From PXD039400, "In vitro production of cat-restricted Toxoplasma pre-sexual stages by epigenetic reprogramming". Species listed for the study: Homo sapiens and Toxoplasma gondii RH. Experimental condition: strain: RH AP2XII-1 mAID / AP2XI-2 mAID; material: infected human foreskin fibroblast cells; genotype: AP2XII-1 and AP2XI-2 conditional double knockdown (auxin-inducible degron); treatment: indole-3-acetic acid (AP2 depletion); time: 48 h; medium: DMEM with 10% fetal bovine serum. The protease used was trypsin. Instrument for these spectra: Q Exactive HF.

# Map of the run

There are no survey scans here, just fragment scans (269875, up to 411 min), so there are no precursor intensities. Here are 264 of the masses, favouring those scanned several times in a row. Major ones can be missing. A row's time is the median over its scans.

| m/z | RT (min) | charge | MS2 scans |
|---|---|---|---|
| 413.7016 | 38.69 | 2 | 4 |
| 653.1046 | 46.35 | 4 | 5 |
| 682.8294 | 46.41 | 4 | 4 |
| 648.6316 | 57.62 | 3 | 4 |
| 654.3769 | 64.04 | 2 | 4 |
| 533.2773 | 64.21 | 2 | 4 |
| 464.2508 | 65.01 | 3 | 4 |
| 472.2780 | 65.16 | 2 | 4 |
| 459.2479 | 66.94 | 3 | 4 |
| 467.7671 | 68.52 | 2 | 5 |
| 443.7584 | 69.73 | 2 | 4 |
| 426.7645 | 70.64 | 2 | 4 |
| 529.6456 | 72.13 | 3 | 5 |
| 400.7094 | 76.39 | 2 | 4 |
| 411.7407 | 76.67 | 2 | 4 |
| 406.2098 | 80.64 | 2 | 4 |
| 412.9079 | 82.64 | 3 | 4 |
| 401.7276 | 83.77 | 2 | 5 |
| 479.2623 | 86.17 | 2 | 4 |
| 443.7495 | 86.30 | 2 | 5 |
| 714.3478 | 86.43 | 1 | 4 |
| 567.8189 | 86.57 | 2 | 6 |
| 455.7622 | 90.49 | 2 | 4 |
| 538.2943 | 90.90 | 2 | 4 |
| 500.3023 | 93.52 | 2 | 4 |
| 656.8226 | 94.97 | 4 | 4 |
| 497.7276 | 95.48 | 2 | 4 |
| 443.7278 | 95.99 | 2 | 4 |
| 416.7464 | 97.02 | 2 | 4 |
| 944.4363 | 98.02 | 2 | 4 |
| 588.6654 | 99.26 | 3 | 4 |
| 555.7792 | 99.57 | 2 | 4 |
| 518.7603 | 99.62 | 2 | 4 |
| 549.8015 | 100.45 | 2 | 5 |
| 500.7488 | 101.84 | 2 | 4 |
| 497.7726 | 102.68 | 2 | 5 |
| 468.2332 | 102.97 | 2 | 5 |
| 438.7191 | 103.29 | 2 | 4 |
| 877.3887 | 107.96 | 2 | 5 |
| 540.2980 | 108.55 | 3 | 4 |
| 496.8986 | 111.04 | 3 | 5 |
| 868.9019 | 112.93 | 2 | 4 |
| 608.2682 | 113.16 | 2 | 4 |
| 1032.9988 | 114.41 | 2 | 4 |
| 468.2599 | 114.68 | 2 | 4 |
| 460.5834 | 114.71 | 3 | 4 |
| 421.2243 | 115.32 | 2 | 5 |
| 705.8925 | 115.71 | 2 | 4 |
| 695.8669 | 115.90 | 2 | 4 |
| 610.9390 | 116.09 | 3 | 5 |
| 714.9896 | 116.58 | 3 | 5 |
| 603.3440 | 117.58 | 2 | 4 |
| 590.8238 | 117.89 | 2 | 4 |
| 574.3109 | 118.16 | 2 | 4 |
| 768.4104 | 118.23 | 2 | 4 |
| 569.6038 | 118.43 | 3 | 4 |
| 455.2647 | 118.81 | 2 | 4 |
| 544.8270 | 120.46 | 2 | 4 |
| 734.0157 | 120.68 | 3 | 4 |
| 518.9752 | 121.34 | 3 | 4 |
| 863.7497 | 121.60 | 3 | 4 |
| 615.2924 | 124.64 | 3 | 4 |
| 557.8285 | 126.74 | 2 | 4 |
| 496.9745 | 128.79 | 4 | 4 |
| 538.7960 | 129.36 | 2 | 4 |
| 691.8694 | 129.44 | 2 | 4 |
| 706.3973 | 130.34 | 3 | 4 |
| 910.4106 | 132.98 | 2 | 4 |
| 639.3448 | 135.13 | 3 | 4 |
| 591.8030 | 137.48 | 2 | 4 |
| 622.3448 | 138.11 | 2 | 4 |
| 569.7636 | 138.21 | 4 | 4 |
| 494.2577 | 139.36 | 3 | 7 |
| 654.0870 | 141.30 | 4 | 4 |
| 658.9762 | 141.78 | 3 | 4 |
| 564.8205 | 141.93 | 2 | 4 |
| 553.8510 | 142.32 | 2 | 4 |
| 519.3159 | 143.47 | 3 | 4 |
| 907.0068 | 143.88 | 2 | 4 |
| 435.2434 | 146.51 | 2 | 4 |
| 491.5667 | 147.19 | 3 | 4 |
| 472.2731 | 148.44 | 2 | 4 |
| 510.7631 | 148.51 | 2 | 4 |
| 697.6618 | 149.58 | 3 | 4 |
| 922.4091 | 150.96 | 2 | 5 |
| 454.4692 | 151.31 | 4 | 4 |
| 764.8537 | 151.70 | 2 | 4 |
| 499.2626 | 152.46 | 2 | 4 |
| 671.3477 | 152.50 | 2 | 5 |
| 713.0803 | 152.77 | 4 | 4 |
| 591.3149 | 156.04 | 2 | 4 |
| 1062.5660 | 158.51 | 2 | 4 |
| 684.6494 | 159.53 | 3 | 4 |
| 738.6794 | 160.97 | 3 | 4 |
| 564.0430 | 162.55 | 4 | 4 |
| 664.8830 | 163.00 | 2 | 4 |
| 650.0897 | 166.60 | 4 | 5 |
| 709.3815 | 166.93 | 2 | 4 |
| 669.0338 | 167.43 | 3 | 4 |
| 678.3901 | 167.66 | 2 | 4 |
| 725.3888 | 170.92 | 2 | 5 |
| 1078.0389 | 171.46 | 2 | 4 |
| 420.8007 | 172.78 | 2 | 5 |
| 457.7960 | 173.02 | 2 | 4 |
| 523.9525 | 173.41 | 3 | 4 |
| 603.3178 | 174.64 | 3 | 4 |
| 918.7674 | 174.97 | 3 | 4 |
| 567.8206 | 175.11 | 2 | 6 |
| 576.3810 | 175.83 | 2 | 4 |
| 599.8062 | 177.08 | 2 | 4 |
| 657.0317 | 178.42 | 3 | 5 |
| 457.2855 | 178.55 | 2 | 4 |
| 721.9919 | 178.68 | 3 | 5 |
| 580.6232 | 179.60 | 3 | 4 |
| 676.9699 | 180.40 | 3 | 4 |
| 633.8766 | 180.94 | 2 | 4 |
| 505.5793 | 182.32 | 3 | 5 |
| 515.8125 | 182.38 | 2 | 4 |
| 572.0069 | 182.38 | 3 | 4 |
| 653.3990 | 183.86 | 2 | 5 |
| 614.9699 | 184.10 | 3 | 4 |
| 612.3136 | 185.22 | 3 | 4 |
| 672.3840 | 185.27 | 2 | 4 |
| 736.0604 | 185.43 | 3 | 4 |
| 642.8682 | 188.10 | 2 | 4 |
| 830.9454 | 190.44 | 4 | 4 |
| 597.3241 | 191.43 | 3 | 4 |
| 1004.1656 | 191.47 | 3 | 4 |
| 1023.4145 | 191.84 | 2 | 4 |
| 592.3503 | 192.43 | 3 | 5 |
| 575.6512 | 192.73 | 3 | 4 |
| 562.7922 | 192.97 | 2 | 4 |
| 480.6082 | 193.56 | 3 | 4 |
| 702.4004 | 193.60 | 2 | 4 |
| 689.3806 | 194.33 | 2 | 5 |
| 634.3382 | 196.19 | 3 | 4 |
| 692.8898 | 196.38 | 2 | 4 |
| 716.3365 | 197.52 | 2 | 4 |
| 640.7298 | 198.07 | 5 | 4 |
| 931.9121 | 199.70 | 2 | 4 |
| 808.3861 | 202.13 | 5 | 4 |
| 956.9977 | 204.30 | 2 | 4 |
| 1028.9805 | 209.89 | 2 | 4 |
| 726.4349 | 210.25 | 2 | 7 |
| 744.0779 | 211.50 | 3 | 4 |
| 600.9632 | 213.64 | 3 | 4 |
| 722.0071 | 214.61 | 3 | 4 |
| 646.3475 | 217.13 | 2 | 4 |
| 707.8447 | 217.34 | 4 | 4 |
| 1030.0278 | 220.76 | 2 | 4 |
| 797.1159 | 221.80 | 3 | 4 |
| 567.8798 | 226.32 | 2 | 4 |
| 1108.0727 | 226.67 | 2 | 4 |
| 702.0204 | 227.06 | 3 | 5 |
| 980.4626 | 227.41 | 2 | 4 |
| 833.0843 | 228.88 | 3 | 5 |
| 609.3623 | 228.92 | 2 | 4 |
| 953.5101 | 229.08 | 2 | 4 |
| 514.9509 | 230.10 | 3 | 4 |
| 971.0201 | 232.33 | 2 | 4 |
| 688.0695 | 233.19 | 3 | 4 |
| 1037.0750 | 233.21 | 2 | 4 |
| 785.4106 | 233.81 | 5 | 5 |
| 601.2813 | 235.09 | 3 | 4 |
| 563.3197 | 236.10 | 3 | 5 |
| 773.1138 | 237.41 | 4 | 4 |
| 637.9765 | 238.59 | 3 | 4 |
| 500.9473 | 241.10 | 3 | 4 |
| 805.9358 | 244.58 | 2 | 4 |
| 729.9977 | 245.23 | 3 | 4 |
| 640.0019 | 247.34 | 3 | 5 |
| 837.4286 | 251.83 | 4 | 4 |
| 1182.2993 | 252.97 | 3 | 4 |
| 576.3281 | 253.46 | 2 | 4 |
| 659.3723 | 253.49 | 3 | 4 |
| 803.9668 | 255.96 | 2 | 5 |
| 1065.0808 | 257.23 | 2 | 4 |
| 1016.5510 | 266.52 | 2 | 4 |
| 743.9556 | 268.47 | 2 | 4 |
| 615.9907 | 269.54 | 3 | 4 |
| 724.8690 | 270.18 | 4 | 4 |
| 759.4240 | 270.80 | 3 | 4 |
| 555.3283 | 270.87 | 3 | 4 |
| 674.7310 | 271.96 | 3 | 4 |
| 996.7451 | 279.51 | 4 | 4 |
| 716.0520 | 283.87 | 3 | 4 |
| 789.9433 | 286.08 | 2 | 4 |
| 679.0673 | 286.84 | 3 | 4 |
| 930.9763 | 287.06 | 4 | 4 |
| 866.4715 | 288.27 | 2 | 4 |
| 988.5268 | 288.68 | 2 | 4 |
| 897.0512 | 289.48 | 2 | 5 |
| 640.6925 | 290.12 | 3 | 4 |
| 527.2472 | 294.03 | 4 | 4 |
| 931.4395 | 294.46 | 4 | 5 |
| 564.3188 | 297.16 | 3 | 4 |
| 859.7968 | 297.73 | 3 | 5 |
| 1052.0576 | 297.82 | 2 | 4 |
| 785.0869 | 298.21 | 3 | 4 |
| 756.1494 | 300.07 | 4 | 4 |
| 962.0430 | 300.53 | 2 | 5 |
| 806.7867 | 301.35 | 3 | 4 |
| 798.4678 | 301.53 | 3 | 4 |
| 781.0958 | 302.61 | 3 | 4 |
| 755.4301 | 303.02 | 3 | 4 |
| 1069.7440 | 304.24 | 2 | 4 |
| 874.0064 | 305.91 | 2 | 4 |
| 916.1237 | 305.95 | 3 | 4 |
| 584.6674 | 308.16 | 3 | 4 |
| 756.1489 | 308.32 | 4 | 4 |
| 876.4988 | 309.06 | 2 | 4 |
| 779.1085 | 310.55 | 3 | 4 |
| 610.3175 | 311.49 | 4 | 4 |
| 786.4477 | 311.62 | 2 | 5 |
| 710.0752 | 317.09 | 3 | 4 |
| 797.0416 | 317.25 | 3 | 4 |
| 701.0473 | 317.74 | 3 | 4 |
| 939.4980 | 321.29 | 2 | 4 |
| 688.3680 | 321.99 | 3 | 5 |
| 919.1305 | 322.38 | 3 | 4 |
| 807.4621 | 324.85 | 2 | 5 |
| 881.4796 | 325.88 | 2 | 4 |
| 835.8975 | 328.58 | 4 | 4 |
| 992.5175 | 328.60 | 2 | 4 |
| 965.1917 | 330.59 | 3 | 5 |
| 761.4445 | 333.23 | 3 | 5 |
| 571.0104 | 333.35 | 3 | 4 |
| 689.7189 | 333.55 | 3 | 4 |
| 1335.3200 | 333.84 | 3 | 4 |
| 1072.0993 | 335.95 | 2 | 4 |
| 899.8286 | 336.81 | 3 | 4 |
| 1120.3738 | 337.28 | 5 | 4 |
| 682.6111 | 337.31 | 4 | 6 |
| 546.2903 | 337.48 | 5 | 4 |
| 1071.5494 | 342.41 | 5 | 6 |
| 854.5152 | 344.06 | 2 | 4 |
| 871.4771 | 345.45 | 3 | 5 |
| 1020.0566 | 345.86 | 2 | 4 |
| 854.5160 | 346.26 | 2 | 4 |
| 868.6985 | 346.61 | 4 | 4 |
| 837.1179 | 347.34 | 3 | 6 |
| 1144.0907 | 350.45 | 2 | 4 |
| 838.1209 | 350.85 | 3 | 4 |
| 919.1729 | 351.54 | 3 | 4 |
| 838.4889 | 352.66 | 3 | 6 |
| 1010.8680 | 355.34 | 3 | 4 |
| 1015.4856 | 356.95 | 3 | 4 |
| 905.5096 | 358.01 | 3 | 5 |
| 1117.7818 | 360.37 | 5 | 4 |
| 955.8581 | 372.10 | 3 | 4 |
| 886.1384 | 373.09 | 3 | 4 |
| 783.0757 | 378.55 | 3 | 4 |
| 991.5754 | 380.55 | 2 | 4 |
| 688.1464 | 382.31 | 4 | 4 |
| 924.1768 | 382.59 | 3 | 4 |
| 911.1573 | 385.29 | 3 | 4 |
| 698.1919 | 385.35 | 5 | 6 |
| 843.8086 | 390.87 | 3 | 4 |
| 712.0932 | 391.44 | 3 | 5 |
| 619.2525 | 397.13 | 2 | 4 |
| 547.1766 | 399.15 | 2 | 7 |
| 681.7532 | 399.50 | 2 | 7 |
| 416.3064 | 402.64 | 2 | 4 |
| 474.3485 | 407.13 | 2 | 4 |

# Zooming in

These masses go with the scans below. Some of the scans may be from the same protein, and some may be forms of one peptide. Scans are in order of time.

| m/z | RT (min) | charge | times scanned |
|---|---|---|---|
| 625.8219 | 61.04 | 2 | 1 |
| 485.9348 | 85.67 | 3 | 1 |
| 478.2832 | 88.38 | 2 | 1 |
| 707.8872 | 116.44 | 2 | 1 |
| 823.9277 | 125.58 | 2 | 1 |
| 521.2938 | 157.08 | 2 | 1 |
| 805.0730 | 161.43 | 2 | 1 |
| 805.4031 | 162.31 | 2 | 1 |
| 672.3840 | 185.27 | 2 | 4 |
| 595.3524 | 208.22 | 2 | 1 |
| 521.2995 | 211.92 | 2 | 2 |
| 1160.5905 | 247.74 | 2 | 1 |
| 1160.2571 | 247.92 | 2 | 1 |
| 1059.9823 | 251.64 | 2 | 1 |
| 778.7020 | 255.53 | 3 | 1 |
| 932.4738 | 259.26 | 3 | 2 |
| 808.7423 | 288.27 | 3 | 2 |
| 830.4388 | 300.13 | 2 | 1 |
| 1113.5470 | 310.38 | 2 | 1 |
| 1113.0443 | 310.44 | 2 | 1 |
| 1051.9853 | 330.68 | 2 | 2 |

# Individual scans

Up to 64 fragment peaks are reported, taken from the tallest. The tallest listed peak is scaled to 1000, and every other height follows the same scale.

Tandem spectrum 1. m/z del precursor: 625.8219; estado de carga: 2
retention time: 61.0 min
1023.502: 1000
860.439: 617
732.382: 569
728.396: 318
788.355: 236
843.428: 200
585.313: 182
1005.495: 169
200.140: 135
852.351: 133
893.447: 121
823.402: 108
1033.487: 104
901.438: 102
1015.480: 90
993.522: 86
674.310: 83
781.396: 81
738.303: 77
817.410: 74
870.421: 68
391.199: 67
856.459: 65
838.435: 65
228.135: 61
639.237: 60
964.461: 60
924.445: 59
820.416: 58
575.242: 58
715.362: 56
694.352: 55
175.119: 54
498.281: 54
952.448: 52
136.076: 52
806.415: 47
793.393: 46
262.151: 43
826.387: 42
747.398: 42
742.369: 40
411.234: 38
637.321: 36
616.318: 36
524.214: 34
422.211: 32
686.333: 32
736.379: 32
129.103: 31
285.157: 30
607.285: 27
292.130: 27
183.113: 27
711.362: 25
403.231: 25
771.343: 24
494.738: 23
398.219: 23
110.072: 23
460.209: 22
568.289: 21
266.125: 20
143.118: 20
Candidate peptides:
1) NLYQFSSHVR | 99%
Source protein: Exportin 7, putative (BN1205_053090, B9PYV2, Toxoplasma gondii)
Peak labels: Imm-H at 110.072, Imm-Y at 136.076, y1 at 175.119, a2 at 200.140, b2 at 228.135, internal YQ at 292.130, b3 at 391.199, y7-NH3^2 at 422.211, y4 at 498.281, y5-NH3 at 568.289, y5 at 585.313, y6-NH3 at 715.362, y6 at 732.382, y7 at 860.439, y8-H2O at 1005.495, y8 at 1023.502

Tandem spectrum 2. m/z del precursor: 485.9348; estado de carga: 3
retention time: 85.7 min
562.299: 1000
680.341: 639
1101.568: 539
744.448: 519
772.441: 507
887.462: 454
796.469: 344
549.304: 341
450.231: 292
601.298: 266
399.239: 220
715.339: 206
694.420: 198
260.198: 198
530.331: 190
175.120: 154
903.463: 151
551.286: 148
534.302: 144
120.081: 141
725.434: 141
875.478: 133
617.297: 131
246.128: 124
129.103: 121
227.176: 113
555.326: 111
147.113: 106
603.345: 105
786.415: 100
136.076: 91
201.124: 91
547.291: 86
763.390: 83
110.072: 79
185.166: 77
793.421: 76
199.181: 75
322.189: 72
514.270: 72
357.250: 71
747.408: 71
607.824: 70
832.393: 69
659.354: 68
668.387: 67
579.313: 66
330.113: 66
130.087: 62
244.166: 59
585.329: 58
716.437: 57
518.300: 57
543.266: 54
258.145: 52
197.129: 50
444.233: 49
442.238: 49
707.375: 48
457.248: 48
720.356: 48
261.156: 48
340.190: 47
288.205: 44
Candidate peptides:
1) AAVIDVTK[Carbamidomethyl]SGYFK | 90%
Source protein: Ribosomal protein L22, putative (BN1205_094570, B9PJR5, Toxoplasma gondii)
Peak labels: Imm-F at 120.081, y1-H2O at 129.103, y1-NH3 at 130.087, Imm-Y at 136.076, y1 at 147.113, y7^2 at 444.233, y3 at 457.248, y4 at 514.270, y9^2 at 551.286, y5 at 601.298, y10^2 at 607.824, y6 at 786.415, y7 at 887.462, y9 at 1101.568

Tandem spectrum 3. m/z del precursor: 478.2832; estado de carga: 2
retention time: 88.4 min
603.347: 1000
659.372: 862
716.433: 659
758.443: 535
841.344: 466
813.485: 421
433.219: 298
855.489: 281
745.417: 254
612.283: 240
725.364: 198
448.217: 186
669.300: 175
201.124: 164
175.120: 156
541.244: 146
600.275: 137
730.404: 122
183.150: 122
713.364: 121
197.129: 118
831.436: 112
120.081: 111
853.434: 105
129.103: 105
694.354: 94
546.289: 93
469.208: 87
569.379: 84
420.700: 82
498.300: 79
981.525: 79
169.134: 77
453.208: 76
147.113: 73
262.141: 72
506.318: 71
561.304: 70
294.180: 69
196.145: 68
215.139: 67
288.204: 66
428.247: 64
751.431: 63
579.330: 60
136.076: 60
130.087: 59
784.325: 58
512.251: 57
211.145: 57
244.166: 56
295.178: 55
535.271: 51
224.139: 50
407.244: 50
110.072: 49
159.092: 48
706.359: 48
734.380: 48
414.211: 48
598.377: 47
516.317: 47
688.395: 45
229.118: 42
Candidate peptides:
1) AAPLSEVLR | 99%
Source protein: diacylglycerol kinase (ATP) (TGRH88_070430, A0A7J6K1F2, Toxoplasma gondii)
Peak labels: y1 at 175.120, y2 at 288.204, y7^2 at 407.244, y4-H2O at 498.300, y4 at 516.317, y5 at 603.347, y6 at 716.433, y7 at 813.485

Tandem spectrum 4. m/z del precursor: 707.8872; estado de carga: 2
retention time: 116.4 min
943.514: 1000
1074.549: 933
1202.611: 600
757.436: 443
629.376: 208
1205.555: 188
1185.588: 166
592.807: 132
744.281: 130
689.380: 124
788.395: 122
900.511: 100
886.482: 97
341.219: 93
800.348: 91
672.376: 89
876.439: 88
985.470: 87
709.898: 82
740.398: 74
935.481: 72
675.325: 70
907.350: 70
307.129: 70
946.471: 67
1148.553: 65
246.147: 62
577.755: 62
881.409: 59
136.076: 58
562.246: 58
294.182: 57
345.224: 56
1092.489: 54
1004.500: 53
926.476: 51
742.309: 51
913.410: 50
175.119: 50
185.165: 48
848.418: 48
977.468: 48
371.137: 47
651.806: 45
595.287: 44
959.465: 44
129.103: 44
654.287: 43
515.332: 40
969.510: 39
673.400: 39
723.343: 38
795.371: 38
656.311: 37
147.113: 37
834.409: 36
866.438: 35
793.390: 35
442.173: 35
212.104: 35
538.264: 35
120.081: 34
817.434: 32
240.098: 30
Candidate peptides:
1) LVQMWQNAVVAR | 99%
Source protein: diacylglycerol kinase (ATP) (TGRH88_070430, A0A7J6K1F2, Toxoplasma gondii)
Peak labels: y1 at 175.119, a2 at 185.165, b3 at 341.219, y3 at 345.224, y5 at 515.332, y6 at 629.376, y7 at 757.436, y8 at 943.514, y9 at 1074.549, y10-NH3 at 1185.588, y10 at 1202.611

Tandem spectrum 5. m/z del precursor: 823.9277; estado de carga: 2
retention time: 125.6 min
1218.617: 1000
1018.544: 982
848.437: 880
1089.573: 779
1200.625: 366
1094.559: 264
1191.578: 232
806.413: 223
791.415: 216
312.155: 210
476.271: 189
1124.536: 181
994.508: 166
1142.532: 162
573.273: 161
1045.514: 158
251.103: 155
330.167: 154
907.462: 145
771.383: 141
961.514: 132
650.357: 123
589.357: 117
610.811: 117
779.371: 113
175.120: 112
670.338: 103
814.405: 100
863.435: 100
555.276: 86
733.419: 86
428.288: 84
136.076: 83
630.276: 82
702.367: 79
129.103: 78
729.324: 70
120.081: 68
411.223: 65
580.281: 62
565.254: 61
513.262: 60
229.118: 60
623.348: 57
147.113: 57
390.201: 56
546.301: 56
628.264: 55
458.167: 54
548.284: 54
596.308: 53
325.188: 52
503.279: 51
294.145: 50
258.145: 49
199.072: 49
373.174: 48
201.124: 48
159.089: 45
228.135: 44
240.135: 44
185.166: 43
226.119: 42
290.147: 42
Candidate peptides:
1) ESLVEAGIGSDLTVEK | 99%
Source protein: Surp module domain-containing protein (BN1205_005490, A0A125YJ12, Toxoplasma gondii)
Peak labels: y1-H2O at 129.103, y1 at 147.113, b2-H2O at 199.072, internal SL at 201.124, internal GIG at 228.135, internal VE at 229.118, y2-H2O at 258.145, b3-H2O at 312.155, b3 at 330.167, internal IGSD at 373.174, b4-H2O at 411.223, y4 at 476.271, y5 at 589.357, y7 at 791.415, y8 at 848.437, y9 at 961.514, y10 at 1018.544, y11 at 1089.573, y12-H2O at 1200.625, y12 at 1218.617

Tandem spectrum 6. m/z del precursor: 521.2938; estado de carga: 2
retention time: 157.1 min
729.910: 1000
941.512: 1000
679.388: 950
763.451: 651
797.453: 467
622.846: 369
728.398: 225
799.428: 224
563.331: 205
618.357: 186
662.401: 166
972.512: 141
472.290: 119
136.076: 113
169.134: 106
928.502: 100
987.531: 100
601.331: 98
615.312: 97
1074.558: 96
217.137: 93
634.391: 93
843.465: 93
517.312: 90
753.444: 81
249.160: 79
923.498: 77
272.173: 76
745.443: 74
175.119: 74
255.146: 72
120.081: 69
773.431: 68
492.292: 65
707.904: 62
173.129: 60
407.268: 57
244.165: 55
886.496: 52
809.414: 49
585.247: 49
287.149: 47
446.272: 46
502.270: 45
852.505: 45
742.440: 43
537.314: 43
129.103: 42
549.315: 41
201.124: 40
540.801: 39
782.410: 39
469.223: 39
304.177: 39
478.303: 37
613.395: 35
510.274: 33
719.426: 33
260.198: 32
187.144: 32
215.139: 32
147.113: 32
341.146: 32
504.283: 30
Candidate peptides:
1) IMYGVAFLK | 90%
Source protein: diacylglycerol kinase (ATP) (TGRH88_070430, A0A7J6K1F2, Toxoplasma gondii)
Peak labels: Imm-F at 120.081, y1-H2O at 129.103, Imm-Y at 136.076, y1 at 147.113, a2 at 217.137, y2 at 260.198, y3 at 407.268, y4 at 478.303, y6 at 634.391, y7 at 797.453, y8 at 928.502

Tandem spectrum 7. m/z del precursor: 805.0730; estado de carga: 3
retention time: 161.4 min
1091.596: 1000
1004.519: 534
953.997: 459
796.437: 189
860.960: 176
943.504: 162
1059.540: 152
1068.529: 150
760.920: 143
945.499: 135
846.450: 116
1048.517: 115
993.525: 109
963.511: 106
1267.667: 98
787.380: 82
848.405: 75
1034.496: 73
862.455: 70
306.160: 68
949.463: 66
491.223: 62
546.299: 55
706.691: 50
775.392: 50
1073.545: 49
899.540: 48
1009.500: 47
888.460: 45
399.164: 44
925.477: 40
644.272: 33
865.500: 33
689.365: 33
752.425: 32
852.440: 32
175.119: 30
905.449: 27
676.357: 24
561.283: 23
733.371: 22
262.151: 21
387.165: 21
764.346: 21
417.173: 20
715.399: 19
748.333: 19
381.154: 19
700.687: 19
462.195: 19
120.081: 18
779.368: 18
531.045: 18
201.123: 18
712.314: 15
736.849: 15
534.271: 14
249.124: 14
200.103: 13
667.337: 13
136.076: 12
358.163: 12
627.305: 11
Candidate peptides:
1) EFQTGEEAPRPQVPQAILDMR via the M+1 peak | 99%
Source protein: Surp module domain-containing protein (BN1205_005490, A0A125YJ12, Toxoplasma gondii)
Peak labels: Imm-F at 120.081, y1 at 175.119, internal QA at 200.103, a2 at 249.124, y2 at 306.160, b3-H2O at 387.165, y4 at 534.271, y13^2 at 760.920, y14^2 at 796.437, y7 at 846.450, y15-NH3^2 at 852.440, y15^2 at 860.960, y16^2 at 925.477, y8 at 943.504, y17^2 at 953.997, y18^2 at 1004.519, y19-H2O^2 at 1059.540, y19^2 at 1068.529, y11 at 1267.667

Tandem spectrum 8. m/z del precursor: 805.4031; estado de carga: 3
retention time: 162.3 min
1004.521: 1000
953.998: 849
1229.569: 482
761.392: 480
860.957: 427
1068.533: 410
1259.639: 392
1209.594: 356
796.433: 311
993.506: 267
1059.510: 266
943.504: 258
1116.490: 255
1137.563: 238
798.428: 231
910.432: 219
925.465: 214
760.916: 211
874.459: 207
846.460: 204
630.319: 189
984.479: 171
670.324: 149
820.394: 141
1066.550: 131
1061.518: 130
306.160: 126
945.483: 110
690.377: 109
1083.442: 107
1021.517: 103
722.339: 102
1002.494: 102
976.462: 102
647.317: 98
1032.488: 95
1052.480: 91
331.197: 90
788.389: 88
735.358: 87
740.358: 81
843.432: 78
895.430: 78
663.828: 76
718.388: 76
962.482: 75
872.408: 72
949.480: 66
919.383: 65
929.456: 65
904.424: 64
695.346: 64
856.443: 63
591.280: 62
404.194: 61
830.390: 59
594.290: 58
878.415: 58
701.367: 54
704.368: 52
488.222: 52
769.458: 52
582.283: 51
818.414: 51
Candidate peptides:
1) EFQTGEEAPRPQVPQAILDMR via the M+2 peak | 95%
Source protein: Surp module domain-containing protein (BN1205_005490, A0A125YJ12, Toxoplasma gondii)
Peak labels: y2 at 306.160, b4-H2O at 488.222, y5-NH3 at 630.319, y6-NH3 at 701.367, y6 at 718.388, b13^2 at 735.358, y13^2 at 760.916, y14^2 at 796.433, y7 at 846.460, y15^2 at 860.957, y16^2 at 925.465, y8 at 943.504, y17-NH3^2 at 945.483, y17^2 at 953.998, y18^2 at 1004.521, y19^2 at 1068.533

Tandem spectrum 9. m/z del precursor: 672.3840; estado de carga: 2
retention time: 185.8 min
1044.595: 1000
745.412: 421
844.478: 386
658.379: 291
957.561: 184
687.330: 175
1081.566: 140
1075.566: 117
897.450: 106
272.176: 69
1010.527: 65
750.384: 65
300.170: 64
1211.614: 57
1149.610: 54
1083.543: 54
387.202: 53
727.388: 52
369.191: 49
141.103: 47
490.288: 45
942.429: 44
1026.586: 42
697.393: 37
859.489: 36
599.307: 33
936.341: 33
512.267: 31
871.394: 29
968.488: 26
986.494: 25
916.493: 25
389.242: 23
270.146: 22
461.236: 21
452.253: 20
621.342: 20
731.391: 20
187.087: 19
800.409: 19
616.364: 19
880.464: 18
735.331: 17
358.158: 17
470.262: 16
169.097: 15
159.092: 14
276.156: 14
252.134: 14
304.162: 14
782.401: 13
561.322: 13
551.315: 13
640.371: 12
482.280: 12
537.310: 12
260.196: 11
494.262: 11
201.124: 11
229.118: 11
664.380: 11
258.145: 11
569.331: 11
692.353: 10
Candidate peptides:
1) LWSLVSPATLEK | 99%
Source protein: Ribosomal protein L22, putative (BN1205_094570, B9PJR5, Toxoplasma gondii)
Peak labels: internal PA-CO at 141.103, Imm-W at 159.092, internal PA at 169.097, internal SL at 201.124, internal PAT-H2O at 252.134, y2-H2O at 258.145, internal PAT at 270.146, a2 at 272.176, y2 at 276.156, b2 at 300.170, b3-H2O at 369.191, b3 at 387.202, y3 at 389.242, b4-H2O at 482.280, y4 at 490.288, y5 at 561.322, y6-H2O at 640.371, y6 at 658.379, y7 at 745.412, y8 at 844.478, y9 at 957.561, y10-H2O at 1026.586, y10 at 1044.595

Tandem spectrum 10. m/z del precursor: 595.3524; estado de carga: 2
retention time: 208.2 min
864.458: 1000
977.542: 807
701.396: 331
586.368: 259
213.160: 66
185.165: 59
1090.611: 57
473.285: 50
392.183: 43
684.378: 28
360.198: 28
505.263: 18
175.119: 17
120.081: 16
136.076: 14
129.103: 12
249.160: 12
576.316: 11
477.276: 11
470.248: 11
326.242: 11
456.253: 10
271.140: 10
Candidate peptides:
1) VLIYDLLANR | 99%
Source protein: diacylglycerol kinase (ATP) (TGRH88_070430, A0A7J6K1F2, Toxoplasma gondii)
Peak labels: Imm-Y at 136.076, y1 at 175.119, a2 at 185.165, b2 at 213.160, b3 at 326.242, y3 at 360.198, internal IYD at 392.183, y4-NH3 at 456.253, y4 at 473.285, internal LIYD at 505.263, y5 at 586.368, y6 at 701.396, y7 at 864.458, y8 at 977.542

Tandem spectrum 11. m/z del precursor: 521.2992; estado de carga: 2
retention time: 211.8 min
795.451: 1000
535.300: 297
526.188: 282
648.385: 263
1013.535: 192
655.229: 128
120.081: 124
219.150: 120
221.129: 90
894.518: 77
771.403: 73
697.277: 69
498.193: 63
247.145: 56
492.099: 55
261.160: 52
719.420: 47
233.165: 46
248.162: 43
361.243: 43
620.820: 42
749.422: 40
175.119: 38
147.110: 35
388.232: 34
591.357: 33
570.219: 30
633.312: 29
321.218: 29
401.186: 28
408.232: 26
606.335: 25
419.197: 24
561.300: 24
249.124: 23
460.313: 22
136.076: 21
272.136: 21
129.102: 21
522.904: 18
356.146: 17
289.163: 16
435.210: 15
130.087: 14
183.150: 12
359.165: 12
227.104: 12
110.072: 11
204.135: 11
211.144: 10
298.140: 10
Candidate peptides:
1) FVFLFVNR | 99%
Source protein: diacylglycerol kinase (ATP) (TGRH88_070430, A0A7J6K1F2, Toxoplasma gondii)
Peak labels: Imm-F at 120.081, y1 at 175.119, a2 at 219.150, internal FL-CO at 233.165, b2 at 247.145, internal FL at 261.160, y2-NH3 at 272.136, y2 at 289.163, y3 at 388.232, internal FLF at 408.232, y4 at 535.300, y5 at 648.385, y6 at 795.451, y7 at 894.518

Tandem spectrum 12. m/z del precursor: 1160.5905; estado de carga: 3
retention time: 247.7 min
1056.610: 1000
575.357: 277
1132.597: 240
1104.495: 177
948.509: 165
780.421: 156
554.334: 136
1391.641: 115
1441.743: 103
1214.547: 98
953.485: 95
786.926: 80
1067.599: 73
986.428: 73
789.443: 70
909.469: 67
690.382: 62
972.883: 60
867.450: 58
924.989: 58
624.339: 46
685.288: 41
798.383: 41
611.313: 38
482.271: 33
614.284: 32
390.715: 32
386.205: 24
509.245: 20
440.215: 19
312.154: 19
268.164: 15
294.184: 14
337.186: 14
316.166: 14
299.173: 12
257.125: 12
Candidate peptides:
1) AVQSPGATGDADGSPVDAGLASLEQQPAVVDPAFLK via the M+1 peak | 90%
Source protein: diacylglycerol kinase (ATP) (TGRH88_070430, A0A7J6K1F2, Toxoplasma gondii)
Peak labels: internal QQ at 257.125, internal PAV at 268.164, b3 at 299.173, internal PVD at 312.154, internal PAF at 316.166, y6-NH3^2 at 337.186, b4 at 386.205, internal PVDAG at 440.215, y5 at 575.357, b7 at 611.313, y6 at 690.382, y7 at 789.443, y10 at 1056.610, b14 at 1214.547, y13 at 1441.743

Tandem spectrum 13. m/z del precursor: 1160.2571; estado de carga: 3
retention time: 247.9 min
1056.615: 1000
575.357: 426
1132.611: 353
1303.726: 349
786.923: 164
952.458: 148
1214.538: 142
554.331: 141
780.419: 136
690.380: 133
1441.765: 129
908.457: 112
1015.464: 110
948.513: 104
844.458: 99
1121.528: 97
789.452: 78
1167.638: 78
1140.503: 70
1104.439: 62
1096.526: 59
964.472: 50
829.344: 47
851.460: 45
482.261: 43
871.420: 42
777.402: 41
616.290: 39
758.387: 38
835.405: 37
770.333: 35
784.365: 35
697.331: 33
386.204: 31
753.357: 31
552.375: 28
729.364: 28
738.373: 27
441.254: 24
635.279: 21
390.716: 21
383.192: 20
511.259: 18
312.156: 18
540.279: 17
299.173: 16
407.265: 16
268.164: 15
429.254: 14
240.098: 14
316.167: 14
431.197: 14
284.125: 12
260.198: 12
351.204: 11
Candidate peptides:
1) AVQSPGATGDADGSPVDAGLASLEQQPAVVDPAFLK | 90%
Source protein: diacylglycerol kinase (ATP) (TGRH88_070430, A0A7J6K1F2, Toxoplasma gondii)
Peak labels: y2 at 260.198, internal PAV at 268.164, internal DPA at 284.125, b3 at 299.173, internal PVD at 312.156, internal PAF at 316.167, internal PVDA at 383.192, b4 at 386.204, y3 at 407.265, internal PAVVD at 482.261, b6 at 540.279, y5 at 575.357, y6 at 690.380, y7 at 789.452, y10 at 1056.615, y11-NH3 at 1167.638, b14 at 1214.538, y13 at 1441.765

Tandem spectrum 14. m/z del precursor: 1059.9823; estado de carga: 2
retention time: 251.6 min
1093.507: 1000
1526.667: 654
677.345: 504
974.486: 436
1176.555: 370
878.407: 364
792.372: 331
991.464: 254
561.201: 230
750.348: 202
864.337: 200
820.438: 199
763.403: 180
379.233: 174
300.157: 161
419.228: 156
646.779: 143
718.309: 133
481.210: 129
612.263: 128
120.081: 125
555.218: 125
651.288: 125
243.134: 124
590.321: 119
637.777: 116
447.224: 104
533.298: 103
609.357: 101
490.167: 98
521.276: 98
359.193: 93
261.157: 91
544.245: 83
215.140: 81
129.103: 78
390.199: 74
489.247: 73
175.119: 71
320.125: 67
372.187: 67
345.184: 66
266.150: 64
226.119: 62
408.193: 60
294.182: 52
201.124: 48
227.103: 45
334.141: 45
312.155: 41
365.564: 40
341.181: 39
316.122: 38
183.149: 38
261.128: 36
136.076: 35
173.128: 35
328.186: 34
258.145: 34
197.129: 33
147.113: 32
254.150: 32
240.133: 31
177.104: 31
Candidate peptides:
1) LEGFFGDLM[Oxidation]SDVDSSLENK | 99%
Source protein: Exportin 7, putative (BN1205_053090, B9PYV2, Toxoplasma gondii)
Peak labels: Imm-F at 120.081, y1-H2O at 129.103, y1 at 147.113, a2 at 215.140, b2 at 243.134, y2 at 261.157, b3 at 300.157, internal FGD at 320.125, internal EGF at 334.141, y3-H2O at 372.187, y3 at 390.199, a4 at 419.228, b4 at 447.224, internal EGFF at 481.210, y5 at 590.321, y11-NH3^2 at 612.263, y6 at 677.345, y7 at 792.372, y10 at 1093.507

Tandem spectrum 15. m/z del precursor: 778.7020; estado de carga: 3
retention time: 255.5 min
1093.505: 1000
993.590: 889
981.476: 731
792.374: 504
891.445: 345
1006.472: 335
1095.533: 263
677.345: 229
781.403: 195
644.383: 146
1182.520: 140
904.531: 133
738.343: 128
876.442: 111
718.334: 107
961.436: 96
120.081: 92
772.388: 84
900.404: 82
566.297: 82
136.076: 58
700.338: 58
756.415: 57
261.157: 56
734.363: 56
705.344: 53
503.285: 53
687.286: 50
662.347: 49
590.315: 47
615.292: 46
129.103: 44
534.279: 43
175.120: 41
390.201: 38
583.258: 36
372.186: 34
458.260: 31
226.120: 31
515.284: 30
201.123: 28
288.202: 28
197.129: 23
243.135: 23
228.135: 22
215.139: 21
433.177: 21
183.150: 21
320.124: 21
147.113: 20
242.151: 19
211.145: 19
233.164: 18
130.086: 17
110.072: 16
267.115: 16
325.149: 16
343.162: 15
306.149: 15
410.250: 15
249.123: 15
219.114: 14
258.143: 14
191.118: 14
Relative to scan 14, the neutral mass is about 215.13 Da heavier. Shared peaks include scan 14's y1, y2, y3, y5, y6, y7 and y10. Moved by the same mass: that scan's b2 to 458.260 (b4 here), b3 to 515.284 (b5 here), b4 to 662.347 (b6 here).
Candidate peptides:
1) SKLEGFFGDLM[Oxidation]SDVDSSLENK | 99%
Source protein: Exportin 7, putative (BN1205_053090, B9PYV2, Toxoplasma gondii)
Peak labels: Imm-F at 120.081, y1-H2O at 129.103, y1-NH3 at 130.086, y1 at 147.113, internal SL at 201.123, internal LE-CO at 215.139, internal LE at 243.135, b5^2 at 258.143, y2 at 261.157, internal FGD at 320.124, y3-H2O at 372.186, y3 at 390.201, internal GDLM[Oxidation] at 433.177, b4 at 458.260, y4 at 503.285, b5 at 515.284, y5 at 590.315, b6 at 662.347, y6 at 677.345, y7 at 792.374, y8 at 891.445, b9 at 981.476, y9 at 1006.472, y10 at 1093.505

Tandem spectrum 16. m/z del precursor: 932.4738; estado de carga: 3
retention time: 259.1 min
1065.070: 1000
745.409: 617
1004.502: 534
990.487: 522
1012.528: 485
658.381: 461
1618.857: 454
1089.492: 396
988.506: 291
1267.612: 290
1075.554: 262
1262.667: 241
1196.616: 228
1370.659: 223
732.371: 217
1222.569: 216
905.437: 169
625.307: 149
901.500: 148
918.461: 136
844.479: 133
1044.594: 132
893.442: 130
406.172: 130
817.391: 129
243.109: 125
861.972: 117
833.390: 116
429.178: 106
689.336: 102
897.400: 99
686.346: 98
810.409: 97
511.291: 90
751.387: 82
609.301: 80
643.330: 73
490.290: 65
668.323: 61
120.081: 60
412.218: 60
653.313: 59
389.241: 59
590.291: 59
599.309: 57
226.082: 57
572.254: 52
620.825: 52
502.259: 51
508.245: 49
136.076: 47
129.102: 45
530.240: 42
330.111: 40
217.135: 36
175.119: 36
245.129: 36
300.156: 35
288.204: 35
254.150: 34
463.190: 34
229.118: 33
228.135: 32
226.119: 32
Candidate peptides:
1) NQYTC[Carbamidomethyl]PTVNVDKLW[Dioxidation]SLVSPATLEK | 40%
2) other | 60%
Source protein: Ribosomal protein L22, putative (BN1205_094570, B9PJR5, Toxoplasma gondii), if the peptide is right
Peak labels: y1-H2O at 129.102, Imm-Y at 136.076, b2-NH3 at 226.082, b2 at 243.109, y3 at 389.241, b3 at 406.172, internal PTVN at 412.218, y4 at 490.290, internal PTVNV at 511.291, y6 at 658.381, y7 at 745.409, y8 at 844.479, y10 at 1044.594, y19^2 at 1065.070, y11 at 1262.667, y14 at 1618.857

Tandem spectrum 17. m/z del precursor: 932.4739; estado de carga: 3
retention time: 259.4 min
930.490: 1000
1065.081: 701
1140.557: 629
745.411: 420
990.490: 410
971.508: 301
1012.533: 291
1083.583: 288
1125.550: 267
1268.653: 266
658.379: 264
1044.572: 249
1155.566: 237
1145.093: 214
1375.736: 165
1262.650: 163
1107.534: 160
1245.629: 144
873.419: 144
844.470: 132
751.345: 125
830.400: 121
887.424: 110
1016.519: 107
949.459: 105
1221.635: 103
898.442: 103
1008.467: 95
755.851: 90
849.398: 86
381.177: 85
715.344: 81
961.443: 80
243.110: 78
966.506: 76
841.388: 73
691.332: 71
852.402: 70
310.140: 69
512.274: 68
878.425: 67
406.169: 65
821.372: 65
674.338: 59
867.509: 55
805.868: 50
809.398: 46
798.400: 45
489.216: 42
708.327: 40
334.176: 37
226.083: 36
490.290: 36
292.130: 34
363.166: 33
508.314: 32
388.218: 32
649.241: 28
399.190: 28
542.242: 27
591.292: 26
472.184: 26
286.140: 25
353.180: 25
Candidate peptides:
1) NQYTC[Carbamidomethyl]PTVNVDKLW[Dioxidation]SLVSPATLEK | 40%
2) other | 60%
Source protein: Ribosomal protein L22, putative (BN1205_094570, B9PJR5, Toxoplasma gondii), if the peptide is right
Peak labels: b2-NH3 at 226.083, b2 at 243.110, b3 at 406.169, b4-H2O at 489.216, y4 at 490.290, internal PATLE at 512.274, b5-H2O at 649.241, y6 at 658.379, y7 at 745.411, y8 at 844.470, y19^2 at 1065.081, y20^2 at 1145.093, y11-NH3 at 1245.629, y11 at 1262.650, y22-NH3^2 at 1268.653, y12 at 1375.736

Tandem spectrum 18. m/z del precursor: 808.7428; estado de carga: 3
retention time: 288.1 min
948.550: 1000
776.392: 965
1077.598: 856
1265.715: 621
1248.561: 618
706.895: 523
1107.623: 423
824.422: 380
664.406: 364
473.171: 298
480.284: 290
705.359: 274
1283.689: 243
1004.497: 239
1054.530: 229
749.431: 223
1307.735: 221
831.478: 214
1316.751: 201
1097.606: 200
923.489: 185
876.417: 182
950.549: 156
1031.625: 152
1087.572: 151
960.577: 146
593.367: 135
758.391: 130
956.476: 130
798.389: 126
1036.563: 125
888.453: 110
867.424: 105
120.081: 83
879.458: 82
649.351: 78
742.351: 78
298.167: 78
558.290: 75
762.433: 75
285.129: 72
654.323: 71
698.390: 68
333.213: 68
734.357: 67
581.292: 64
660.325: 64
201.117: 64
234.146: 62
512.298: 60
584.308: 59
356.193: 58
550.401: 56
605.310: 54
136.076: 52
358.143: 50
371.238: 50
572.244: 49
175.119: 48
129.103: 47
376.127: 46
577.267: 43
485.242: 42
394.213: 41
Candidate peptides:
1) AKAESAFAPMEDVEGNLALFVSK | 99%
Source protein: Surp module domain-containing protein (BN1205_005490, A0A125YJ12, Toxoplasma gondii)
Peak labels: Imm-F at 120.081, y1-H2O at 129.103, y2 at 234.146, y3 at 333.213, internal GNLA at 356.193, internal PME at 358.143, internal PMED at 473.171, y4 at 480.284, b6 at 558.290, internal PMEDV at 572.244, y5 at 593.367, y6 at 664.406, b7 at 705.359, b8-H2O at 758.391, b8 at 776.392, y9 at 948.550, b10 at 1004.497, y10 at 1077.598, b12 at 1248.561

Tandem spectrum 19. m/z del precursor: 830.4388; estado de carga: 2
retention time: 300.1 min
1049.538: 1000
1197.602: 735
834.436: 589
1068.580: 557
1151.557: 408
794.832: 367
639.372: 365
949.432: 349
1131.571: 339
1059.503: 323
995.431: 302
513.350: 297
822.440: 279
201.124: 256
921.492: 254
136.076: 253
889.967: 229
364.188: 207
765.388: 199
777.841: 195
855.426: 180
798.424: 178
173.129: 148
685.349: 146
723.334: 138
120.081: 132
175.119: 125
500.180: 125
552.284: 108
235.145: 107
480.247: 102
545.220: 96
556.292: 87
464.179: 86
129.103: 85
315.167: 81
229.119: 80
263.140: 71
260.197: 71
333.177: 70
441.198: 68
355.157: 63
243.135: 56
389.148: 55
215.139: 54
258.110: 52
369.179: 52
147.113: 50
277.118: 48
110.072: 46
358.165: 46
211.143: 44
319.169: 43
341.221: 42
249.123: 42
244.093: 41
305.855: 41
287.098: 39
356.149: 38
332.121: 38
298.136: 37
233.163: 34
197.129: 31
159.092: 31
Candidate peptides:
1) SIYVEFVDSFNVLK | 99%
Source protein: diacylglycerol kinase (ATP) (TGRH88_070430, A0A7J6K1F2, Toxoplasma gondii)
Peak labels: Imm-F at 120.081, y1-H2O at 129.103, Imm-Y at 136.076, y1 at 147.113, a2 at 173.129, b2 at 201.124, y2 at 260.197, b3 at 364.188, internal DSFN at 464.179, y7 at 822.440, y8 at 921.492, y9 at 1068.580, y10 at 1197.602

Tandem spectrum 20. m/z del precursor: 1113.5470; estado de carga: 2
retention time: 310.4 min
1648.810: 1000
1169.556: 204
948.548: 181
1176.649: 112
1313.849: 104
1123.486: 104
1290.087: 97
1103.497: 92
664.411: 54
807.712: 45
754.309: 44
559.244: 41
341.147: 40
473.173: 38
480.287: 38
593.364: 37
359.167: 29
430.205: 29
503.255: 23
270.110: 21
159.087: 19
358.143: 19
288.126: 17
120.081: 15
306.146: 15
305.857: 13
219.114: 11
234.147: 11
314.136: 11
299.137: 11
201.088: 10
Candidate peptides:
1) AESAFAPMEDVEGNLALFVSK via the M+1 peak | 90%
Source protein: Surp module domain-containing protein (BN1205_005490, A0A125YJ12, Toxoplasma gondii)
Peak labels: Imm-F at 120.081, b2 at 201.088, internal AF at 219.114, y2 at 234.147, b3-H2O at 270.110, internal SAF at 306.146, b4-H2O at 341.147, internal PME at 358.143, internal PMED at 473.173, y4 at 480.287, b6-H2O at 559.244, y5 at 593.364, y6 at 664.411, y9 at 948.548, y11 at 1176.649, y15 at 1648.810

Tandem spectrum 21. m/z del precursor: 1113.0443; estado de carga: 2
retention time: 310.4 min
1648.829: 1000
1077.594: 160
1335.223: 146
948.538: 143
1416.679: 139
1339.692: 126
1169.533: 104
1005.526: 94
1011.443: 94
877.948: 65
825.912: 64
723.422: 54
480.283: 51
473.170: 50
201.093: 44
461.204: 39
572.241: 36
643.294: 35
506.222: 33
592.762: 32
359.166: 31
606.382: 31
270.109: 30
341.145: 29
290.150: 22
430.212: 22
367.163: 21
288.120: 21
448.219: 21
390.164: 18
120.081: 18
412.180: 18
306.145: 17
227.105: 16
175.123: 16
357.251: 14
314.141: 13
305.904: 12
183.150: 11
Relative to scan 18, this peptide measures about 199.13 Da lighter. The peaks in common include that scan's y4 and y10. Shifted by that mass: that scan's b7 to 506.222 (b5 here).
Candidate peptides:
1) AESAFAPMEDVEGNLALFVSK | 90%
Source protein: Surp module domain-containing protein (BN1205_005490, A0A125YJ12, Toxoplasma gondii)
Peak labels: Imm-F at 120.081, b3-H2O at 270.109, b3 at 288.120, internal AFA at 290.150, internal SAF at 306.145, b4-H2O at 341.145, internal PMED at 473.170, y4 at 480.283, b5 at 506.222, internal PMEDV at 572.241, y10 at 1077.594, y15 at 1648.829

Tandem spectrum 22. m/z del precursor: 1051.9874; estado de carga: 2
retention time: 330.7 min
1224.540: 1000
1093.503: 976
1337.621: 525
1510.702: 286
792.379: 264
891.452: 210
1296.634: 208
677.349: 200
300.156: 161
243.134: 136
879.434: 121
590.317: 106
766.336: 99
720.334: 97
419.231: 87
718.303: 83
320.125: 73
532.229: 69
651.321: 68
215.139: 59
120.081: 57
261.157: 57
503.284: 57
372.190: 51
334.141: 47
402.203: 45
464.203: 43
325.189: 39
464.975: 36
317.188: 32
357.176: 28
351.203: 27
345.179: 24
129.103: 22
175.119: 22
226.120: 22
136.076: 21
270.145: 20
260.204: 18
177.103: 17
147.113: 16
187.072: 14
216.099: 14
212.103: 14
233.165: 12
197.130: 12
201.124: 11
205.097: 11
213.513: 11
Against scan 14, the neutral mass is about 15.99 Da lighter. Recurring here: scan 14's b2, b3, y1, y2, y5, y6, y7 and y10.
Candidate peptides:
1) LEGFFGDLMSDVDSSLENK | 99%
Source protein: Exportin 7, putative (BN1205_053090, B9PYV2, Toxoplasma gondii)
Peak labels: Imm-F at 120.081, y1-H2O at 129.103, y1 at 147.113, internal GF-CO at 177.103, internal EG at 187.072, internal SL at 201.124, internal GF at 205.097, a2 at 215.139, b2 at 243.134, y2 at 261.157, b3 at 300.156, internal FGD at 320.125, internal EGF at 334.141, internal LEN at 357.176, y3-H2O at 372.190, y4 at 503.284, y5 at 590.317, b6 at 651.321, y6 at 677.349, b7 at 766.336, y7 at 792.379, b8 at 879.434, y8 at 891.452, y10 at 1093.503, y11 at 1224.540, y12 at 1337.621

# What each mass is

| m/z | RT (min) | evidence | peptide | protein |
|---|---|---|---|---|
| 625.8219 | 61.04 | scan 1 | NLYQFSSHVR | Exportin 7, putative (B9PYV2) |
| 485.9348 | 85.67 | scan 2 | AAVIDVTK[Carbamidomethyl]SGYFK | Ribosomal protein L22, putative (B9PJR5) |
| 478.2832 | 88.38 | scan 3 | AAPLSEVLR | diacylglycerol kinase (ATP) (A0A7J6K1F2) |
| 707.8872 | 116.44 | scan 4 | LVQMWQNAVVAR | diacylglycerol kinase (ATP) (A0A7J6K1F2) |
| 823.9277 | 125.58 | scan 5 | ESLVEAGIGSDLTVEK | Surp module domain-containing protein (A0A125YJ12) |
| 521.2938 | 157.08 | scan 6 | IMYGVAFLK | diacylglycerol kinase (ATP) (A0A7J6K1F2) |
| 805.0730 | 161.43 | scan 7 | EFQTGEEAPRPQVPQAILDMR via the M+1 peak | Surp module domain-containing protein (A0A125YJ12) |
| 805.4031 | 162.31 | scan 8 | EFQTGEEAPRPQVPQAILDMR via the M+2 peak | Surp module domain-containing protein (A0A125YJ12) |
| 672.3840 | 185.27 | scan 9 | LWSLVSPATLEK | Ribosomal protein L22, putative (B9PJR5) |
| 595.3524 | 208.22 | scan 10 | VLIYDLLANR | diacylglycerol kinase (ATP) (A0A7J6K1F2) |
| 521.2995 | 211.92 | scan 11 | FVFLFVNR | diacylglycerol kinase (ATP) (A0A7J6K1F2) |
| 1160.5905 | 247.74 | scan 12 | AVQSPGATGDADGSPVDAGLASLEQQPAVVDPAFLK via the M+1 peak | diacylglycerol kinase (ATP) (A0A7J6K1F2) |
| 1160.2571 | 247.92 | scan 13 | AVQSPGATGDADGSPVDAGLASLEQQPAVVDPAFLK | diacylglycerol kinase (ATP) (A0A7J6K1F2) |
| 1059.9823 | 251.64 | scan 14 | LEGFFGDLM[Oxidation]SDVDSSLENK | Exportin 7, putative (B9PYV2) |
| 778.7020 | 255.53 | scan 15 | SKLEGFFGDLM[Oxidation]SDVDSSLENK | Exportin 7, putative (B9PYV2) |
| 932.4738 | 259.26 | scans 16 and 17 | NQYTC[Carbamidomethyl]PTVNVDKLW[Dioxidation]SLVSPATLEK (only a guess) | Ribosomal protein L22, putative (B9PJR5), if the peptide is right |
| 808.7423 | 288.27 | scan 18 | AKAESAFAPMEDVEGNLALFVSK | Surp module domain-containing protein (A0A125YJ12) |
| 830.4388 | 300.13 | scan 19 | SIYVEFVDSFNVLK | diacylglycerol kinase (ATP) (A0A7J6K1F2) |
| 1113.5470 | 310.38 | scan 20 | AESAFAPMEDVEGNLALFVSK via the M+1 peak | Surp module domain-containing protein (A0A125YJ12) |
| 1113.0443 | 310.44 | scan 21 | AESAFAPMEDVEGNLALFVSK | Surp module domain-containing protein (A0A125YJ12) |
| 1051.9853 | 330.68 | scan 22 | LEGFFGDLMSDVDSSLENK | Exportin 7, putative (B9PYV2) |

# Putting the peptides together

- Scans 1, 14, 15 and 22: 3 peptides of Exportin 7, putative (BN1205_053090, B9PYV2, Toxoplasma gondii). These scans cover residues 1106-1126 and 1134-1143 of its 1147 residues.
- Scans 2 and 9: 2 peptides of Ribosomal protein L22, putative (BN1205_094570, B9PJR5, Toxoplasma gondii). These scans cover residues 78-89 and 97-109 of its 147 residues. Scans 16 and 17 may belong here too.
- Scans 3, 4, 6, 10, 11, 12, 13 and 19: 7 peptides of diacylglycerol kinase (ATP) (TGRH88_070430, A0A7J6K1F2, Toxoplasma gondii). These scans cover residues 54-89, 106-114, 208-215, 246-255, 350-361, 435-443 and 606-619 of its 628 residues.
- Scans 5, 7, 8, 18, 20 and 21: 4 peptides of Surp module domain-containing protein (BN1205_005490, A0A125YJ12, Toxoplasma gondii). These scans cover residues 91-111, 473-495 and 607-622 of its 658 residues.